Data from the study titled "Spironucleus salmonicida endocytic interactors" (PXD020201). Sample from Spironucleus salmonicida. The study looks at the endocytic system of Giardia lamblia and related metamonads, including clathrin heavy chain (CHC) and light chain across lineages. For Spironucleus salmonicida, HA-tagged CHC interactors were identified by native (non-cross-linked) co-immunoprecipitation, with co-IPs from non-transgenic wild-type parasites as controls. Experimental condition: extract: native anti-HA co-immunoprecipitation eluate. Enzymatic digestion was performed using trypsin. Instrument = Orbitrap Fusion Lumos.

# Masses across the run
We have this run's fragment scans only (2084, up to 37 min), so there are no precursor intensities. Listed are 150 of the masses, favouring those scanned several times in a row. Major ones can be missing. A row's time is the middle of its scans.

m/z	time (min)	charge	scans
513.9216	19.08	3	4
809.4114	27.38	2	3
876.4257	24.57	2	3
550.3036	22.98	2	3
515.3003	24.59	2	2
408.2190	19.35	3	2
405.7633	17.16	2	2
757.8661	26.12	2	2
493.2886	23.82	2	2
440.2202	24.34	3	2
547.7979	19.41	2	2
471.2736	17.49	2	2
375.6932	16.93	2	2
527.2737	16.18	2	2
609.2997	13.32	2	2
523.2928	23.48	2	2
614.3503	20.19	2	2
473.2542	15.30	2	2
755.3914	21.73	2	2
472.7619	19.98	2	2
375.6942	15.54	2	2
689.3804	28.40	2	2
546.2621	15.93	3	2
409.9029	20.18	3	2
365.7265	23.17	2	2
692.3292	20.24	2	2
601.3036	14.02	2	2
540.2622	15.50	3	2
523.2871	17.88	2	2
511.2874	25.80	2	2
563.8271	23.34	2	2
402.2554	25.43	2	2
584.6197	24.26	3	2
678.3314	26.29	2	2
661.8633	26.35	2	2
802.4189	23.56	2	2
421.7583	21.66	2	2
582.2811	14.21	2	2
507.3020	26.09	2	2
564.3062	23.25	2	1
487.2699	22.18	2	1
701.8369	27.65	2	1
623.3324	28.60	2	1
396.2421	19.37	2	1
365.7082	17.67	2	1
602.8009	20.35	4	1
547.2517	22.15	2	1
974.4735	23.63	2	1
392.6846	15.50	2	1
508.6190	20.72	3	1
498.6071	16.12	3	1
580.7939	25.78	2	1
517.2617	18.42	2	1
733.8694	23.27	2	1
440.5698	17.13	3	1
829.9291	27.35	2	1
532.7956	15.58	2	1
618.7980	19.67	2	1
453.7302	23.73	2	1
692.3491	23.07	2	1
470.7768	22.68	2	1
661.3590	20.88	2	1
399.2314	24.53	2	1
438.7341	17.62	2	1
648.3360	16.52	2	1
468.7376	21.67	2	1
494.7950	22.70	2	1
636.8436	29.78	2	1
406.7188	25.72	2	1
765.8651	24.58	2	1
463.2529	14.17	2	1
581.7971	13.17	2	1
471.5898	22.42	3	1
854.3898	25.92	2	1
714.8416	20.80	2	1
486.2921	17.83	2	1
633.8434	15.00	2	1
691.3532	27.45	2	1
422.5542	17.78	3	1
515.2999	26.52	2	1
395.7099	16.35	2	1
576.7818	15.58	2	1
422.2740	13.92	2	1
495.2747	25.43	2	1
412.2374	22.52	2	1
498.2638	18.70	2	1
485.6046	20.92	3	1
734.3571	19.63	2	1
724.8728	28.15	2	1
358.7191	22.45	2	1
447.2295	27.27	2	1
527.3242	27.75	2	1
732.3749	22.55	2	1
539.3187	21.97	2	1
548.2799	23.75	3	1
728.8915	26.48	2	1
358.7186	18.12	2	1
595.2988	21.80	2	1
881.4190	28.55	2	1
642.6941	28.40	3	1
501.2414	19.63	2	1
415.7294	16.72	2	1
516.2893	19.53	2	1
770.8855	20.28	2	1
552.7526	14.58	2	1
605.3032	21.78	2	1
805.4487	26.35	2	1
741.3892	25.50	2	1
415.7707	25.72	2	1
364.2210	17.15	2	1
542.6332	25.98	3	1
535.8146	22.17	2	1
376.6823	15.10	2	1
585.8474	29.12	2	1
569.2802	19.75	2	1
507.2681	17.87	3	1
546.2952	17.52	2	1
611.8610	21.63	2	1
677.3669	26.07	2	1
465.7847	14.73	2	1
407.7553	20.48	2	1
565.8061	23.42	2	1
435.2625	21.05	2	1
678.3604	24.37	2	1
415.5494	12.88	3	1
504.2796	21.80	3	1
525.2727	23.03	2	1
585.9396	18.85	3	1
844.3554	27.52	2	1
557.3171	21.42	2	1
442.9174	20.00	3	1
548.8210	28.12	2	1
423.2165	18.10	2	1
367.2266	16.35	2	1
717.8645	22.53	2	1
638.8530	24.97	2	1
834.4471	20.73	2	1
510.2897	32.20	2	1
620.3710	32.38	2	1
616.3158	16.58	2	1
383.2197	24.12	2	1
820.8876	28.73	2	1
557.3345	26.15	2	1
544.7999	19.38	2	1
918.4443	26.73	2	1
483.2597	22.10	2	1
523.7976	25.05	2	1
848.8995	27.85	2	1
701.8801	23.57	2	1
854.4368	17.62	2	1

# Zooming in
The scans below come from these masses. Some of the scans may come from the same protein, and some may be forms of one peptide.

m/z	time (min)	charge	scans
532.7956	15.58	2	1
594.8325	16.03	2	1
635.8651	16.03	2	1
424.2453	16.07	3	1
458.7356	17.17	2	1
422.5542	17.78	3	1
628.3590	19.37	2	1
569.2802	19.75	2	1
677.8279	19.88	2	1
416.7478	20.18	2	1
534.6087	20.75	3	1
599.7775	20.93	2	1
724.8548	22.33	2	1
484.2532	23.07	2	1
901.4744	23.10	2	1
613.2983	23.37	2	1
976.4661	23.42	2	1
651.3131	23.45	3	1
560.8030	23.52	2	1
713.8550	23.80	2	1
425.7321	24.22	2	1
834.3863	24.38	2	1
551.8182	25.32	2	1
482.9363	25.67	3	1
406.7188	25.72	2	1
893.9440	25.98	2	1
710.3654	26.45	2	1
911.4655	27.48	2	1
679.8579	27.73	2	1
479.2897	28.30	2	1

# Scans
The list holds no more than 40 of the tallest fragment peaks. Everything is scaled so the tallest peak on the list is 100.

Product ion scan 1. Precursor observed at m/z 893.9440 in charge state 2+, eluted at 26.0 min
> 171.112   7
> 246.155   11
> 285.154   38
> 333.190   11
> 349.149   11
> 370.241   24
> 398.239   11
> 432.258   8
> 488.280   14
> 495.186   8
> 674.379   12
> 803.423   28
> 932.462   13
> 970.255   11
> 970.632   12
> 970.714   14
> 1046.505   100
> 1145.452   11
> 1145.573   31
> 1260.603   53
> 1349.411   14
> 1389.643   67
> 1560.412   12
What each peak is: 246.155 = y2 +AR; 488.280 = y4 +LE; 674.379 = y6 +SV; 803.423 = y7 +E; 932.462 = y8 +E; 1046.505 = y9 +N; 1145.573 = y10 +V; 1260.603 = y11 +D; 1389.643 = y12 +E; 171.112 = b2 +VA; 285.154 = b3 +N; 398.239 = b4 +L; 370.241 = a4
Interpretation: VANLEDVNEESVLEAR
Confidence: almost certain
From: RuvB-like helicase (SS50377_10290, V6LXT6)

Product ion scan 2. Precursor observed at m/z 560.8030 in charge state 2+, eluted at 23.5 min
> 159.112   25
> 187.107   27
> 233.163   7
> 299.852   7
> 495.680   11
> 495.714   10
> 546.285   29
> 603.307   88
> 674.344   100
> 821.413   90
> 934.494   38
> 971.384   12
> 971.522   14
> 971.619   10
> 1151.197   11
What each peak is: 546.285 = y6; 603.307 = y7 +G; 674.344 = y8 +A; 821.413 = y9 +F; 934.494 = y10 +L; 187.107 = b2 +SV; 159.112 = a2
Interpretation: SVLFAGPSGTGK
Confidence: highly likely
From: RuvB-like helicase (SS50377_10290, V6LXT6)

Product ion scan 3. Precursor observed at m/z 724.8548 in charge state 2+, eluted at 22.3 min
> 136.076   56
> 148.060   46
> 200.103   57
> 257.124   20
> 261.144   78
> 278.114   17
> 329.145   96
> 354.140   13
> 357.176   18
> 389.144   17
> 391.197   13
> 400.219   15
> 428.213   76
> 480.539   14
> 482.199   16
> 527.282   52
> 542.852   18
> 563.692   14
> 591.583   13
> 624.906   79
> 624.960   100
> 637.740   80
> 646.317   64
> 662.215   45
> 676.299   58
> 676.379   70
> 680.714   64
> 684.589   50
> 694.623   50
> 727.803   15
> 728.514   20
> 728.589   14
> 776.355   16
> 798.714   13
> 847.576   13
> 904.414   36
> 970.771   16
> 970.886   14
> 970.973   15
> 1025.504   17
What each peak is: 148.060 = y1 +E; 261.144 = y2 +L; 200.103 = b2 +AQ; 329.145 = b3 +E; 428.213 = b4 +V; 527.282 = b5 +V; 1025.504 = b10; 776.355 = y7-H2O; 904.414 = y8-H2O; 400.219 = a4; 278.114 = int(GGY); 357.176 = int(QEV); 391.197 = int(GGYL); 136.076 = imm Y
Interpretation: AQEVVQQQGGYLE
Confidence: almost certain
From: RuvB-like helicase (SS50377_10290, V6LXT6)

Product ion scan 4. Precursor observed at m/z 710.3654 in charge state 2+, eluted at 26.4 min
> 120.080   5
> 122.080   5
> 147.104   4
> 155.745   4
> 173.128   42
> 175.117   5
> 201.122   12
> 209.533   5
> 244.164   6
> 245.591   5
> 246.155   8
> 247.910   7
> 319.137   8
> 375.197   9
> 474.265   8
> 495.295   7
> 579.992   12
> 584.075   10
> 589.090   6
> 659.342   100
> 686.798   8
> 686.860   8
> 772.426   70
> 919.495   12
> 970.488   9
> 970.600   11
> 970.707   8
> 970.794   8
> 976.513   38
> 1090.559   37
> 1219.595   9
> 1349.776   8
What each peak is: 175.117 = y1 +R; 246.155 = y2 +A; 375.197 = y3 +E; 474.265 = y4 +V; 659.342 = y6 +GQ; 772.426 = y7 +I; 919.495 = y8 +F; 976.513 = y9 +G; 1090.559 = y10 +N; 1219.595 = y11 +E; 201.122 = b2 +SL; 173.128 = a2; 319.137 = int(NGF); 120.080 = imm F
Interpretation: SLENGFIGQVEAR
Confidence: almost certain
From: RuvB-like helicase (SS50377_10290, V6LXT6)

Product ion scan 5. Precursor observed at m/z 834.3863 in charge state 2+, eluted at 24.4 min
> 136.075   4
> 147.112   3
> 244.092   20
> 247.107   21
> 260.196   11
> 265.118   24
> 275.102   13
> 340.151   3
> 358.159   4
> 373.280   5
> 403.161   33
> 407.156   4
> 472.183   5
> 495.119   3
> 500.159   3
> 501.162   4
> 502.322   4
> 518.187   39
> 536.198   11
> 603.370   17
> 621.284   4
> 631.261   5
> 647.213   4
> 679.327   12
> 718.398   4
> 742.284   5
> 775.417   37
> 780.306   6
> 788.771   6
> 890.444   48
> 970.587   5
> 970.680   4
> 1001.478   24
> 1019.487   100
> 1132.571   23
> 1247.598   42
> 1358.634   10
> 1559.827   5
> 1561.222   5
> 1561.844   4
What each peak is: 147.112 = y1 +K; 260.196 = y2 +L; 373.280 = y3 +I; 502.322 = y4 +E; 603.370 = y5 +T; 718.398 = y6 +D; 775.417 = y7 +G; 890.444 = y8 +D; 1019.487 = y9 +E; 1132.571 = y10 +I; 1247.598 = y11 +D; 536.198 = b4; 1001.478 = y9-H2O; 1358.634 = y12-NH3; 679.327 = y12-H2O 2+; 275.102 = b2-H2O; 403.161 = b3-H2O; 518.187 = b4-H2O; 265.118 = a2; 244.092 = int(QD); 340.151 = int(DIE-H2O); 358.159 = int(DIE); 407.156 = int(YQD); 136.075 = imm Y
Interpretation: EYQDIEDGDTEILK
Confidence: almost certain
From: V-type proton ATPase subunit C (SS50377_19175, V6LCQ3)

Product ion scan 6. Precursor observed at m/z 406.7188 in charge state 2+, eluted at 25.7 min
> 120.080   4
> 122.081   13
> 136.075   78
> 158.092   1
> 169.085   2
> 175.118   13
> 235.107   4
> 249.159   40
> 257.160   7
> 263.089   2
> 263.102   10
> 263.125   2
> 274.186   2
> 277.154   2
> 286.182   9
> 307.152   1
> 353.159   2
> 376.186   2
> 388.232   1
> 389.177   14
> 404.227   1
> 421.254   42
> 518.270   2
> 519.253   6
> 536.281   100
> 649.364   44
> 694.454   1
What each peak is: none
Interpretation: none found

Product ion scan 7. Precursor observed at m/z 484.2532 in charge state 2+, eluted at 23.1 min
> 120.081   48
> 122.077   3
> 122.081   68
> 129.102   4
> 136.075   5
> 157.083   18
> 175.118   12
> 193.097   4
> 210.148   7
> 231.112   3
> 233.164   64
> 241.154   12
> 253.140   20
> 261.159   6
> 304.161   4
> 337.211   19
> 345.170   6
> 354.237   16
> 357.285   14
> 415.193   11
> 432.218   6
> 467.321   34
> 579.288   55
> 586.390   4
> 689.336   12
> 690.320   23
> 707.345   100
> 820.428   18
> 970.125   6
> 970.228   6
What each peak is: 175.118 = y1 +R; 304.161 = y2 +E; 432.218 = y3 +Q; 579.288 = y4 +F; 707.345 = y5 +Q; 820.428 = y6 +I; 261.159 = b2 +FI; 415.193 = y3-NH3; 689.336 = y5-H2O; 690.320 = y5-NH3; 345.170 = y5-H2O 2+; 233.164 = a2; 120.081 = imm F
Interpretation: FIQFQER
Confidence: almost certain
From: Glucose-6-phosphate isomerase (SS50377_12284, V6LTL8)

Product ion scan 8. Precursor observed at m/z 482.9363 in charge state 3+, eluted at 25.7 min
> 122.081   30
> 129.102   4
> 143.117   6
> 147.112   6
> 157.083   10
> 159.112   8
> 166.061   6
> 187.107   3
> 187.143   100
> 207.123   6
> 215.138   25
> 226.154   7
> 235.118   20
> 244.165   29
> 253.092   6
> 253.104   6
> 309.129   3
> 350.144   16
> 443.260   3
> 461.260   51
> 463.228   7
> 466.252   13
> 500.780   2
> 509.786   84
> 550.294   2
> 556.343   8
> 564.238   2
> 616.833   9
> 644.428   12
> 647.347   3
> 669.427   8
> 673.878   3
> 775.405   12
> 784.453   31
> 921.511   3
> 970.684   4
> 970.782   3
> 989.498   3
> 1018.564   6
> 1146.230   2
What each peak is: 147.112 = y1 +K; 244.165 = y2 +P; 443.260 = y4 +AQ; 556.343 = y5 +L; 669.427 = y6 +I; 784.453 = y7 +D; 921.511 = y8 +H; 461.260 = y8 2+; 1018.564 = y9 +P; 509.786 = y9 2+; 616.833 = y11 2+ +VD; 215.138 = b2 +TL; 129.102 = y1-H2O; 226.154 = y2-H2O; 500.780 = y9-H2O 2+; 187.143 = a2; 207.123 = int(PH-CO); 235.118 = int(PH); 253.092 = int(HD); 350.144 = int(DPH); 463.228 = int(PHDI); 647.347 = int(PHDILA)
Interpretation: TLVDPHDILAQPK
Confidence: almost certain
From: Tetratricopeptide repeat-containing protein (SS50377_14054, V6LZ03)

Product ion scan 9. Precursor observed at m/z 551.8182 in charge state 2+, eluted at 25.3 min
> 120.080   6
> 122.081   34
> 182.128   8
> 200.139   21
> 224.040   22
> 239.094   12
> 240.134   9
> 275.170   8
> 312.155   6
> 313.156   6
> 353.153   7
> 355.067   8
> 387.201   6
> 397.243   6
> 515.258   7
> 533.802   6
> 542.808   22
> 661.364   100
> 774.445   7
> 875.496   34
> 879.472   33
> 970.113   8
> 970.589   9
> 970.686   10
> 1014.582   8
What each peak is: 275.170 = y2 +QK; 661.364 = y6; 774.445 = y7 +L; 875.496 = y8 +T; 312.155 = b3-NH3; 200.139 = a2; 542.808 = prec-H2O 2+; 240.134 = int(PAA); 387.201 = int(PAAF); 515.258 = int(PAAFQ); 120.080 = imm F
Interpretation: QVTLPAAFQK
Confidence: highly likely
From: Replication factor C (SS50377_16643, V6LIQ3)

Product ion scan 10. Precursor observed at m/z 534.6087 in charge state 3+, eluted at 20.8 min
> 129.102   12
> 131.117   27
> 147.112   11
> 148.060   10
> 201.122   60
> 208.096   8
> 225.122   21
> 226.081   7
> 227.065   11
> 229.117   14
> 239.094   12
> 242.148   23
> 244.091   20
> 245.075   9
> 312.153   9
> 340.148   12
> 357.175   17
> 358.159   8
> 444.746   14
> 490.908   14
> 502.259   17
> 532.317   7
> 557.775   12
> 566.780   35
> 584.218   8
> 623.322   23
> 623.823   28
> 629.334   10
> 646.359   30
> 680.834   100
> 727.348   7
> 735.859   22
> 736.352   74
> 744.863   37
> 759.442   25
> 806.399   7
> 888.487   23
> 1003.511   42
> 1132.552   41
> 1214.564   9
What each peak is: 147.112 = y1 +K; 532.317 = y4 +RTQ; 646.359 = y5 +N; 759.442 = y6 +I; 888.487 = y7 +E; 444.746 = y7 2+; 1003.511 = y8 +D; 502.259 = y8 2+; 1132.552 = y9 +E; 566.780 = y9 2+; 623.322 = y10 2+ +I; 680.834 = y11 2+ +D; 744.863 = y12 2+ +Q; 242.148 = b2 +IQ; 357.175 = b3 +D; 129.102 = y1-H2O; 629.334 = y5-NH3; 557.775 = y9-H2O 2+; 735.859 = y12-H2O 2+; 736.352 = y12-NH3 2+; 225.122 = b2-NH3; 340.148 = b3-NH3; 201.122 = int(DI-CO); 227.065 = int(ED-H2O); 229.117 = int(DI); 244.091 = int(QD); 245.075 = int(ED); 358.159 = int(DIE); 623.823 = y10 2+ 13C
Interpretation: IQDIEDEINRTQK
Confidence: almost certain
From: Developmentally regulated GTP-binding protein 1 (SS50377_16260, V6LHB3)

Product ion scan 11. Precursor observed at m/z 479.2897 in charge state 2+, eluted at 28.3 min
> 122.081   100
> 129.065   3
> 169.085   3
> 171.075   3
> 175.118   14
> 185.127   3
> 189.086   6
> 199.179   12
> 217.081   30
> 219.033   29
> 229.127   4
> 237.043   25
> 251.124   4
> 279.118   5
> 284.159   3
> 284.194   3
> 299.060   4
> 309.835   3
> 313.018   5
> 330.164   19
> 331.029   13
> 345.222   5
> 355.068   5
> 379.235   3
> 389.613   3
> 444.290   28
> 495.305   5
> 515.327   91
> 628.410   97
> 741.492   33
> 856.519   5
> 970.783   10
What each peak is: 175.118 = y1 +R; 345.222 = y3 +VA; 444.290 = y4 +V; 515.327 = y5 +A; 628.410 = y6 +L; 741.492 = y7 +I; 856.519 = y8 +D; 217.081 = b2 +TD; 330.164 = b3 +I; 229.127 = y2-NH3; 189.086 = a2; 185.127 = int(LA); 284.194 = int(LAV)
Interpretation: TDILAVVAR
Confidence: almost certain
From: Actin (SS50377_17875, V6LDH3)

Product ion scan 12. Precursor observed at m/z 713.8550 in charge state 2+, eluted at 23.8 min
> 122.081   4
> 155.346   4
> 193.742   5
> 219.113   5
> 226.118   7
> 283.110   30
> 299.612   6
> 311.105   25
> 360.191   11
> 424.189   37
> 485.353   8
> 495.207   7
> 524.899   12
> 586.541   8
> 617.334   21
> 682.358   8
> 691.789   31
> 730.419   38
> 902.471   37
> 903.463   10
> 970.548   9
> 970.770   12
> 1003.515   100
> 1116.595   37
What each peak is: 617.334 = y6; 730.419 = y7 +I; 902.471 = y9 +GD; 1003.515 = y10 +T; 1116.595 = y11 +I; 311.105 = b2 +M[Oxidation]Y; 424.189 = b3 +I; 360.191 = b3-CH4SO; 283.110 = a2
Interpretation: M[Oxidation]YITGDIGGTNLR
Confidence: highly likely
From: Glucokinase (SS50377_19147, V6LAE9)

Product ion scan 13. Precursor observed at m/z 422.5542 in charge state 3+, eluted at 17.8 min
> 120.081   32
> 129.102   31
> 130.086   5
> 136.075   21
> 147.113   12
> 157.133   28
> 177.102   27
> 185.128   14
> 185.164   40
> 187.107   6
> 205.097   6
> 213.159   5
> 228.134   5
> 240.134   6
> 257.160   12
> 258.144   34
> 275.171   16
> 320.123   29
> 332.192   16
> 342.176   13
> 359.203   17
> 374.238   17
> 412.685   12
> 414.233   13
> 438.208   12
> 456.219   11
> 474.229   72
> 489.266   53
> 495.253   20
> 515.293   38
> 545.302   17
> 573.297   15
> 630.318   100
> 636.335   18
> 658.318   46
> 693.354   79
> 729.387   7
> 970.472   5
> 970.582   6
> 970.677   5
What each peak is: 147.113 = y1 +K; 275.171 = y2 +Q; 374.238 = y3 +V; 489.266 = y4 +D; 636.335 = y5 +F; 693.354 = y6 +G; 474.229 = b6; 573.297 = b7 +V; 630.318 = b8 +G; 129.102 = y1-H2O; 130.086 = y1-NH3; 257.160 = y2-H2O; 258.144 = y2-NH3; 342.176 = b4-H2O; 456.219 = b6-H2O; 545.302 = a7; 177.102 = int(GF-CO); 205.097 = int(GF); 228.134 = int(VQ); 320.123 = int(GFD); 120.081 = imm F
Interpretation: KSGSGGVGFDVQK
Confidence: almost certain
From: Developmentally regulated GTP-binding protein 1 (SS50377_16260, V6LHB3)

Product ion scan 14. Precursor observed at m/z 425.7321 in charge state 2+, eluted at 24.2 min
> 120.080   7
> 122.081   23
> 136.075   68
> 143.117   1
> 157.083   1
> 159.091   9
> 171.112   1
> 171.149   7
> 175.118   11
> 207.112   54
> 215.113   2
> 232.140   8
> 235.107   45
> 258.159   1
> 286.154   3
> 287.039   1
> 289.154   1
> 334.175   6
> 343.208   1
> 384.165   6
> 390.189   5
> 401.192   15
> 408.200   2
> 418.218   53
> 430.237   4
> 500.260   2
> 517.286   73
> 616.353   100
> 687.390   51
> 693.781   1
What each peak is: 175.118 = y1 +R; 232.140 = y2 +G; 418.218 = y3 +W; 517.286 = y4 +V; 616.353 = y5 +V; 687.390 = y6 +A; 235.107 = b2 +YA; 334.175 = b3 +V; 215.113 = y2-NH3; 401.192 = y3-NH3; 500.260 = y4-NH3; 207.112 = a2; 143.117 = int(AV-CO); 171.112 = int(AV); 258.159 = int(VW-CO); 286.154 = int(VW); 136.075 = imm Y; 159.091 = imm W
Interpretation: YAVVWGR
Confidence: almost certain
From: Developmentally regulated GTP-binding protein 1 (SS50377_16260, V6LHB3)

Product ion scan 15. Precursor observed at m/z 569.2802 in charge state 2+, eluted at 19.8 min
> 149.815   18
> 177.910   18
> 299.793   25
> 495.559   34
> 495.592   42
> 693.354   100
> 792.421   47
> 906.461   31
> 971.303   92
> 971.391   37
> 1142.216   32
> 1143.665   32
What each peak is: 693.354 = y6; 792.421 = y7 +V; 906.461 = y9 +GG
Interpretation: SGSGGVGFDVQK
Confidence: highly likely
From: Developmentally regulated GTP-binding protein 1 (SS50377_16260, V6LHB3)

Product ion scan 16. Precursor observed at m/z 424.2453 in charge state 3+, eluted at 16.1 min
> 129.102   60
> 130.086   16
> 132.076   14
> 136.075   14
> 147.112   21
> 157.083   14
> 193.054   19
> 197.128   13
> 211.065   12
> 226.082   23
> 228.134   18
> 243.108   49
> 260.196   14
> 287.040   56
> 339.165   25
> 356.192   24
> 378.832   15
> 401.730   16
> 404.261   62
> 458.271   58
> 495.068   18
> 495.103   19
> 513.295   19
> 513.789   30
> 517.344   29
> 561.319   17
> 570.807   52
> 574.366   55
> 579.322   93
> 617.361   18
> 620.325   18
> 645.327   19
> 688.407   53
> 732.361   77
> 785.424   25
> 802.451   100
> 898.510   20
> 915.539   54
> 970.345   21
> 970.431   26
What each peak is: 147.112 = y1 +K; 404.261 = y3 +TR; 517.344 = y4 +I; 574.366 = y5 +G; 688.407 = y6 +N; 802.451 = y7 +N; 401.730 = y7 2+; 915.539 = y8 +L; 458.271 = y8 2+; 579.322 = y10 2+ +NQ; 228.134 = b2 +IN; 356.192 = b3 +Q; 129.102 = y1-H2O; 130.086 = y1-NH3; 785.424 = y7-NH3; 898.510 = y8-NH3; 513.295 = y9-H2O 2+; 513.789 = y9-NH3 2+; 570.807 = y10-NH3 2+; 339.165 = b3-NH3; 243.108 = int(NQ)
Interpretation: INQLNNGITRK
Confidence: almost certain
From: Actin (SS50377_17875, V6LDH3)

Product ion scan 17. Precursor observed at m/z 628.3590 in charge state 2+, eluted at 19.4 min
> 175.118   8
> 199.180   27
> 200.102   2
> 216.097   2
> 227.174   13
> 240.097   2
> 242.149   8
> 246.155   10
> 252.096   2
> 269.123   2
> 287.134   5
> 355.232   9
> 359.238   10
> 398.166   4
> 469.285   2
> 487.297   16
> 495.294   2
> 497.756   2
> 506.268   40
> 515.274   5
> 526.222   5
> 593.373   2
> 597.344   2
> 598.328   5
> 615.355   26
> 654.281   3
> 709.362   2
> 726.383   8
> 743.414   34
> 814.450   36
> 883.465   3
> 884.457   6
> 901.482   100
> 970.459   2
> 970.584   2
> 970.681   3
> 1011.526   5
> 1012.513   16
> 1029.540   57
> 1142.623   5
What each peak is: 175.118 = y1 +R; 246.155 = y2 +A; 359.238 = y3 +L; 487.297 = y4 +Q; 615.355 = y5 +Q; 743.414 = y6 +Q; 814.450 = y7 +A; 901.482 = y8 +S; 1029.540 = y9 +Q; 515.274 = y9 2+; 1142.623 = y10 +L; 227.174 = b2 +LL; 355.232 = b3 +Q; 469.285 = y4-H2O; 598.328 = y5-NH3; 726.383 = y6-NH3; 883.465 = y8-H2O; 884.457 = y8-NH3; 1011.526 = y9-H2O; 1012.513 = y9-NH3; 506.268 = y9-H2O 2+; 495.294 = b5-H2O; 199.180 = a2; 200.102 = int(AQ); 216.097 = int(QS); 242.149 = int(LQ); 269.123 = int(QSA-H2O); 287.134 = int(QSA)
Interpretation: LLQSAQQQLAR
Confidence: almost certain
From: V-type proton ATPase subunit C (SS50377_19175, V6LCQ3)

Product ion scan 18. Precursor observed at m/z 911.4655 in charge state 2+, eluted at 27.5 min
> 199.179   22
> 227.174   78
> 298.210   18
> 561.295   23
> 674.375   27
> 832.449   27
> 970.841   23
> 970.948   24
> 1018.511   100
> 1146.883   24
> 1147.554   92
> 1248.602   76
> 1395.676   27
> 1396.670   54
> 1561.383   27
What each peak is: 561.295 = y5; 674.375 = y6 +L; 832.449 = y8 +SA; 1018.511 = y10 +AD; 1147.554 = y11 +E; 1248.602 = y12 +T; 1395.676 = y13 +F; 227.174 = b2 +IL; 298.210 = b3 +A; 199.179 = a2
Interpretation: ILAEFTEADSALNTAQK
Confidence: almost certain
From: V-type proton ATPase subunit C (SS50377_19175, V6LCQ3)

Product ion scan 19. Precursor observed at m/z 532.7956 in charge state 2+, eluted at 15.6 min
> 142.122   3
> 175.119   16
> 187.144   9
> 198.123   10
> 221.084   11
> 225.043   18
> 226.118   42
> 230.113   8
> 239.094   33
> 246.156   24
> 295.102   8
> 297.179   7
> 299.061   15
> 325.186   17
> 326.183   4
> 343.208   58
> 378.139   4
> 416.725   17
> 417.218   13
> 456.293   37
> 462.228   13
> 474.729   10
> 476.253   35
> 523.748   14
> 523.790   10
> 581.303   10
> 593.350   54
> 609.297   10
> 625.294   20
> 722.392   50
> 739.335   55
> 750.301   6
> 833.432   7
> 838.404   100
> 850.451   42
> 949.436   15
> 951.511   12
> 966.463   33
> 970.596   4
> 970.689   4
What each peak is: 175.119 = y1 +R; 246.156 = y2 +A; 343.208 = y3 +P; 456.293 = y4 +L; 593.350 = y5 +H; 297.179 = y5 2+; 850.451 = y7 +QE; 476.253 = y8 2+ +T; 609.297 = b5; 326.183 = y3-NH3; 833.432 = y7-NH3; 416.725 = y7-H2O 2+; 417.218 = y7-NH3 2+; 325.186 = b3-H2O; 187.144 = a2; 581.303 = a5; 523.790 = prec-H2O 2+; 230.113 = int(TQ)
Interpretation: LTQEHLPAR
Confidence: almost certain
From: V-type proton ATPase subunit C (SS50377_19175, V6LCQ3)

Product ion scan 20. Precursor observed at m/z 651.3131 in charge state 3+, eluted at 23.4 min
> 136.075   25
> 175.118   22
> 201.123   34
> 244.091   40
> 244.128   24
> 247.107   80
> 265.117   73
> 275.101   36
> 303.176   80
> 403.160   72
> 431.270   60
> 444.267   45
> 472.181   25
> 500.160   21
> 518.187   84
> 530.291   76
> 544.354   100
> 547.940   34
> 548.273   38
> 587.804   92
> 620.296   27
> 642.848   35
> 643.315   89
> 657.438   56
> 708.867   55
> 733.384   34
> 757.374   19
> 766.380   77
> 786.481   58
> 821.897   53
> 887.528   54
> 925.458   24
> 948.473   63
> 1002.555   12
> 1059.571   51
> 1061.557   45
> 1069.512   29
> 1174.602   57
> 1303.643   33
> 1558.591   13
Against scan 5, this peptide measures about 284.16 Da heavier. Shifted by that mass: that scan's y1 to 431.270 (y4 here), y2 to 544.354 (y5 here), y3 to 657.438 (y6 here), y4 to 786.481 (y7 here), y5 to 887.528 (y8 here).
What each peak is: 175.118 = y1 +R; 303.176 = y3 +GA; 431.270 = y4 +K; 544.354 = y5 +L; 657.438 = y6 +I; 786.481 = y7 +E; 887.528 = y8 +T; 444.267 = y8 2+; 1002.555 = y9 +D; 1059.571 = y10 +G; 530.291 = y10 2+; 1174.602 = y11 +D; 587.804 = y11 2+; 1303.643 = y12 +E; 708.867 = y13 2+ +I; 766.380 = y14 2+ +D; 643.315 = y12-H2O 2+; 757.374 = y14-H2O 2+; 821.897 = y15-NH3 2+; 275.101 = b2-H2O; 403.160 = b3-H2O; 518.187 = b4-H2O; 265.117 = a2; 244.091 = int(QD); 136.075 = imm Y
Interpretation: EYQDIEDGDTEILKGAR
Confidence: almost certain
From: V-type proton ATPase subunit C (SS50377_19175, V6LCQ3)
Looks chimeric with: QLISQLTQSER/2 at m/z 651.85, with 620.296 = y5; 733.384 = y6; 948.473 = y8; 1061.557 = y9

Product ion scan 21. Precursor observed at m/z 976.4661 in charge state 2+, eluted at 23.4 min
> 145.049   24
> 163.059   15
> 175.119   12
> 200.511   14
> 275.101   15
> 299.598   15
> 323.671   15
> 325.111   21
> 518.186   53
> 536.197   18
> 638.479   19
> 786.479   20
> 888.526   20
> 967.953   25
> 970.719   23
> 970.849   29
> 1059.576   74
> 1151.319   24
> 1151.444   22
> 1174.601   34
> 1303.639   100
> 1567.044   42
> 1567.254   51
The same neutral mass as scan 20, at another charge and at about the same time. The peaks in common include that scan's y1, y7, y10, y11 and y12.
What each peak is: 175.119 = y1 +R; 786.479 = y7; 1059.576 = y10 +GDT; 1174.601 = y11 +D; 1303.639 = y12 +E; 536.197 = b4; 275.101 = b2-H2O; 518.186 = b4-H2O; 967.953 = prec-NH3 2+
Interpretation: EYQDIEDGDTEILKGAR
Confidence: highly likely
From: V-type proton ATPase subunit C (SS50377_19175, V6LCQ3)

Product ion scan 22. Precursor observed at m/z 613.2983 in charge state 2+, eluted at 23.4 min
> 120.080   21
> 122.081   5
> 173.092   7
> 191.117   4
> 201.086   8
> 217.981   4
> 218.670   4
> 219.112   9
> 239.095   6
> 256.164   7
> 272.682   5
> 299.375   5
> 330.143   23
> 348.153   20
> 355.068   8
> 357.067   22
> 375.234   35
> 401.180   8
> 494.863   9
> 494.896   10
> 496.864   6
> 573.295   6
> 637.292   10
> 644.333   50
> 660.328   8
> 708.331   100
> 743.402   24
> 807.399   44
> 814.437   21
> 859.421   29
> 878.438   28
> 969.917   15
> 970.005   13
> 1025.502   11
What each peak is: 375.234 = y3 +TRV; 637.292 = y5 +M[Oxidation]D; 708.331 = y6 +A; 807.399 = y7 +V; 878.438 = y8 +A; 1025.502 = y9 +F; 201.086 = b2 +EA; 348.153 = b3 +F; 573.295 = y5-CH4SO; 644.333 = y6-CH4SO; 743.402 = y7-CH4SO; 814.437 = y8-CH4SO; 330.143 = b3-H2O; 401.180 = b4-H2O; 173.092 = a2; 191.117 = int(AF-CO); 219.112 = int(AF); 120.080 = imm F
Interpretation: EAFAVAM[Oxidation]DTRV
Confidence: almost certain
From: Uncharacterized protein (SS50377_12206, V6LTA0)

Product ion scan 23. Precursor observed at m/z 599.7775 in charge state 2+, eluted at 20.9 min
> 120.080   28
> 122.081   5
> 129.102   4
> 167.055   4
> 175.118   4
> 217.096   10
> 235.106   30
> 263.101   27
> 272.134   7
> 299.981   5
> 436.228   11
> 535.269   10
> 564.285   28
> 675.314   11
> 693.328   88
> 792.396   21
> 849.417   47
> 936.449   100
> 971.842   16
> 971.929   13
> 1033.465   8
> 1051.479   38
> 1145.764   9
What each peak is: 175.118 = y1 +R; 436.228 = y3 +FN; 564.285 = y4 +Q; 693.328 = y5 +E; 792.396 = y6 +V; 849.417 = y7 +G; 936.449 = y8 +S; 1051.479 = y9 +D; 263.101 = b2 +FD; 272.134 = y2-NH3; 675.314 = y5-H2O; 1033.465 = y9-H2O; 235.106 = a2; 120.080 = imm F
Interpretation: FDSGVEQFNR
Confidence: almost certain
From: V-type proton ATPase subunit C (SS50377_19175, V6LCQ3)

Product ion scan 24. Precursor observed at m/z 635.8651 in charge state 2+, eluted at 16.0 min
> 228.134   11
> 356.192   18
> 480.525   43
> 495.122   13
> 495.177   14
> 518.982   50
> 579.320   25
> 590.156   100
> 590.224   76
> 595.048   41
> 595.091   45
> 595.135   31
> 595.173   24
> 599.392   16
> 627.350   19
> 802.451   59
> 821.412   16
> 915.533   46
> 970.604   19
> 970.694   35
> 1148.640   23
The same neutral mass as scan 16, at another charge and at about the same time. The peaks in common include scan 16's b2, b3, y7, y8 and y10 2+.
What each peak is: 802.451 = y7; 915.533 = y8 +L; 579.320 = y10 2+ +NQ; 228.134 = b2 +IN; 356.192 = b3 +Q; 627.350 = prec-NH3 2+
Interpretation: INQLNNGITRK
Confidence: highly likely
From: Actin (SS50377_17875, V6LDH3)

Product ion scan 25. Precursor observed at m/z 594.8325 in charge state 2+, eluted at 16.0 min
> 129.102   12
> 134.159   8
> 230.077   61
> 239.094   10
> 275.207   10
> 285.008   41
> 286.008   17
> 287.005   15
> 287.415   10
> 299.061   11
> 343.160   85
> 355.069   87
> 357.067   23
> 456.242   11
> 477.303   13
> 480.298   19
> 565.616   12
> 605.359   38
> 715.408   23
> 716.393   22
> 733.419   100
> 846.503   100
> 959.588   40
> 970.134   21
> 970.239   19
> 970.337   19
What each peak is: 275.207 = y2 +KK; 477.303 = y4 +TT; 605.359 = y5 +Q; 733.419 = y6 +Q; 846.503 = y7 +I; 959.588 = y8 +L; 480.298 = y8 2+; 230.077 = b2 +ND; 343.160 = b3 +L; 456.242 = b4 +I; 129.102 = y1-H2O; 715.408 = y6-H2O; 716.393 = y6-NH3
Interpretation: NDLIQQTTKK
Confidence: almost certain
From: Developmentally regulated GTP-binding protein 1 (SS50377_16260, V6LHB3)

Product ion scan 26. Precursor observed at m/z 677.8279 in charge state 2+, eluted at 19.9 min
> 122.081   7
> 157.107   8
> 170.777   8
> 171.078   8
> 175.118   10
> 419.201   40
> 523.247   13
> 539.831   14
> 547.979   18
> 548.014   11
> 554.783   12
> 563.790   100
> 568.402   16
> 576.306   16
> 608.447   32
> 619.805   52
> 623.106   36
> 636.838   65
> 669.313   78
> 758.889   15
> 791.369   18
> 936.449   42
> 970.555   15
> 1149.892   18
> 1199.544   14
Relative to scan 23, this peptide measures about 156.10 Da heavier. The peaks in common include scan 23's y1 and y8. Moved by the same mass: scan 23's b2 to 419.201 (b3 here).
What each peak is: 175.118 = y1 +R; 936.449 = y8; 419.201 = b3 +RFD; 791.369 = b7; 157.107 = y1-H2O; 669.313 = prec-NH3 2+
Interpretation: RFDSGVEQFNR
Confidence: highly likely
From: V-type proton ATPase subunit C (SS50377_19175, V6LCQ3)

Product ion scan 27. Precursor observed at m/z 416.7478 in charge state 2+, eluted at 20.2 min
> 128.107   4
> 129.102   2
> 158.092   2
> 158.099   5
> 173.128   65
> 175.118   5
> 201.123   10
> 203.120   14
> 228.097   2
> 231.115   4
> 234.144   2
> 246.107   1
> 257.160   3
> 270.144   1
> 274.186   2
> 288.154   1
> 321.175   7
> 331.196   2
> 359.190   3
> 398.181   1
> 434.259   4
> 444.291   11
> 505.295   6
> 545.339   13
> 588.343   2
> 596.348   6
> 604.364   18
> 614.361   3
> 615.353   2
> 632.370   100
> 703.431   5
What each peak is: 175.118 = y1 +R; 274.186 = y2 +V; 444.291 = y4 +GL; 545.339 = y5 +T; 632.370 = y6 +S; 201.123 = b2 +SI; 288.154 = b3 +S; 158.092 = y1-NH3; 257.160 = y2-NH3; 614.361 = y6-H2O; 270.144 = b3-H2O; 173.128 = a2; 228.097 = int(STG-H2O); 246.107 = int(STG); 359.190 = int(ISTG)
Interpretation: SISTGLVR
Confidence: almost certain
From: Uncharacterized protein (SS50377_12206, V6LTA0)

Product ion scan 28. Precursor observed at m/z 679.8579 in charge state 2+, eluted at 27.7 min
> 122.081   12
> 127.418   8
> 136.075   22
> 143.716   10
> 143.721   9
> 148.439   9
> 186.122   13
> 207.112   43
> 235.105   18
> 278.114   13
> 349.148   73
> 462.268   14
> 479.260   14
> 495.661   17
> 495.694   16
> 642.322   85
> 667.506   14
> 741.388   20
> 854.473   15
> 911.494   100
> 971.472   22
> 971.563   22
What each peak is: 479.260 = y4; 642.322 = y5 +Y; 741.388 = y6 +V; 854.473 = y7 +I; 911.494 = y8 +G; 235.105 = b2 +AY; 349.148 = b3 +N; 207.112 = a2; 278.114 = int(YN); 136.075 = imm Y
Interpretation: AYNVGIVYGFQK
Confidence: almost certain
From: Tetratricopeptide repeat-containing protein (SS50377_14054, V6LZ03)

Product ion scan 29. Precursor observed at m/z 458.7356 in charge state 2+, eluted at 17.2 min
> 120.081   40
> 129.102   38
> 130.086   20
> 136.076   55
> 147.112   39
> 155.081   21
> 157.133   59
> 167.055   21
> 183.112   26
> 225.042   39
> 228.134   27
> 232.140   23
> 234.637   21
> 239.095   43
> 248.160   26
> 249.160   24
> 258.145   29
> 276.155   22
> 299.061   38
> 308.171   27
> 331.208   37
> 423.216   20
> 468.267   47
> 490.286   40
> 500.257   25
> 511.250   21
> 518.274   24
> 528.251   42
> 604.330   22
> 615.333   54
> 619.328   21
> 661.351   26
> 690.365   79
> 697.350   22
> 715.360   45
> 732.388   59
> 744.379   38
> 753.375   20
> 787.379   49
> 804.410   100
What each peak is: 232.140 = y2 +GR; 331.208 = y3 +V; 468.267 = y4 +H; 234.637 = y4 2+; 615.333 = y5 +F; 308.171 = y5 2+; 744.379 = y6 +E; 423.216 = y7 2+ +T; 155.081 = b2-H2O; 120.081 = imm F
Interpretation: ATEFHVGR
Confidence: almost certain
From: Developmentally regulated GTP-binding protein 1 (SS50377_16260, V6LHB3)

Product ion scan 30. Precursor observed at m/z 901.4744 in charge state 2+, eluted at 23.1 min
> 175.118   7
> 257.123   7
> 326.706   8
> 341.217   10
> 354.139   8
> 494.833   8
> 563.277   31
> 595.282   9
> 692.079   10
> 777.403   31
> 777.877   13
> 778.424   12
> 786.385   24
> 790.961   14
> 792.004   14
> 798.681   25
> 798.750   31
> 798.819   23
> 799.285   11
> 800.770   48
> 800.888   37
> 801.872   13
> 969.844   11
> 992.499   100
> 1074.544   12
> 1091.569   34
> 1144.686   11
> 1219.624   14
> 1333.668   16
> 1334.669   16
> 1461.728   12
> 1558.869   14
What each peak is: 175.118 = y1 +R; 563.277 = y5; 777.403 = y7 +TL; 992.499 = y9 +SQ; 1091.569 = y10 +V; 1219.624 = y11 +Q; 1333.668 = y12 +N; 1461.728 = y13 +Q; 341.217 = b3 +LVQ; 1074.544 = y10-NH3; 786.385 = y14-H2O 2+; 257.123 = int(QQ); 1334.669 = y12 13C
Interpretation: LVQQNQVSQTLSDSVR
Confidence: almost certain
From: Tetratricopeptide repeat-containing protein (SS50377_14054, V6LZ03)

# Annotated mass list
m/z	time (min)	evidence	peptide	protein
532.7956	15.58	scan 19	LTQEHLPAR	V-type proton ATPase subunit C (V6LCQ3)
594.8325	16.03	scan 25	NDLIQQTTKK	Developmentally regulated GTP-binding protein 1 (V6LHB3)
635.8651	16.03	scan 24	INQLNNGITRK	Actin (V6LDH3)
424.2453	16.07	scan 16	INQLNNGITRK	Actin (V6LDH3)
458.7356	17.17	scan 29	ATEFHVGR	Developmentally regulated GTP-binding protein 1 (V6LHB3)
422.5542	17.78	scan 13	KSGSGGVGFDVQK	Developmentally regulated GTP-binding protein 1 (V6LHB3)
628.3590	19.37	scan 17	LLQSAQQQLAR	V-type proton ATPase subunit C (V6LCQ3)
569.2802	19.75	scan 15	SGSGGVGFDVQK	Developmentally regulated GTP-binding protein 1 (V6LHB3)
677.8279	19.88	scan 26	RFDSGVEQFNR	V-type proton ATPase subunit C (V6LCQ3)
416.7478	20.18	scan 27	SISTGLVR	Uncharacterized protein (V6LTA0)
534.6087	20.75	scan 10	IQDIEDEINRTQK	Developmentally regulated GTP-binding protein 1 (V6LHB3)
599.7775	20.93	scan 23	FDSGVEQFNR	V-type proton ATPase subunit C (V6LCQ3)
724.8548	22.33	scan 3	AQEVVQQQGGYLE	RuvB-like helicase (V6LXT6)
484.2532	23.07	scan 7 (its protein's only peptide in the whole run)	FIQFQER	Glucose-6-phosphate isomerase (V6LTL8) (rests on one peptide)
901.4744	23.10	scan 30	LVQQNQVSQTLSDSVR	Tetratricopeptide repeat-containing protein (V6LZ03)
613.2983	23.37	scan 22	EAFAVAM[Oxidation]DTRV	Uncharacterized protein (V6LTA0)
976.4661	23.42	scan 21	EYQDIEDGDTEILKGAR	V-type proton ATPase subunit C (V6LCQ3)
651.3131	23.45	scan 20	EYQDIEDGDTEILKGAR	V-type proton ATPase subunit C (V6LCQ3)
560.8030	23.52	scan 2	SVLFAGPSGTGK	RuvB-like helicase (V6LXT6)
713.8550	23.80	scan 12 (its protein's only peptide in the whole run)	M[Oxidation]YITGDIGGTNLR	Glucokinase (V6LAE9) (rests on one peptide)
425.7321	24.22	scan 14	YAVVWGR	Developmentally regulated GTP-binding protein 1 (V6LHB3)
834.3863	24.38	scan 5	EYQDIEDGDTEILK	V-type proton ATPase subunit C (V6LCQ3)
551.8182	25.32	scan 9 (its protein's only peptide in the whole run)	QVTLPAAFQK	Replication factor C (V6LIQ3) (rests on one peptide)
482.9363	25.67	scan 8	TLVDPHDILAQPK	Tetratricopeptide repeat-containing protein (V6LZ03)
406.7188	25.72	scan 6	unknown	-
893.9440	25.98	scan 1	VANLEDVNEESVLEAR	RuvB-like helicase (V6LXT6)
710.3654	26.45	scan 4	SLENGFIGQVEAR	RuvB-like helicase (V6LXT6)
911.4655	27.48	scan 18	ILAEFTEADSALNTAQK	V-type proton ATPase subunit C (V6LCQ3)
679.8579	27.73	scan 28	AYNVGIVYGFQK	Tetratricopeptide repeat-containing protein (V6LZ03)
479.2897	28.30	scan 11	TDILAVVAR	Actin (V6LDH3)

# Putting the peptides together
- Scans 1, 2, 3 and 4: 4 peptides of RuvB-like helicase (SS50377_10290, V6LXT6). These scans cover residues 24-36, 55-66, 404-419 and 428-440 of its 440 residues.
- Scans 5, 17, 18, 19, 20, 21, 23 and 26: 7 peptides of V-type proton ATPase subunit C (SS50377_19175, V6LCQ3). These scans cover residues 53-63, 67-75, 107-134 and 226-242 of its 341 residues.
- Scans 8, 28 and 30: 3 peptides of Tetratricopeptide repeat-containing protein (SS50377_14054, V6LZ03). These scans cover residues 67-79, 282-297 and 330-341 of its 378 residues.
- Scans 10, 13, 14, 15, 25 and 29: 6 peptides of Developmentally regulated GTP-binding protein 1 (SS50377_16260, V6LHB3). These scans cover residues 8-20, 23-30, 40-61 and 338-344 of its 370 residues.
- Scans 11, 16 and 24: 2 peptides of Actin (SS50377_17875, V6LDH3). These scans cover residues 195-203 and 306-316 of its 357 residues.
- Scans 22 and 27: 2 peptides of Uncharacterized protein (SS50377_12206, V6LTA0). These scans cover residues 239-246 and 336-346 of its 346 residues.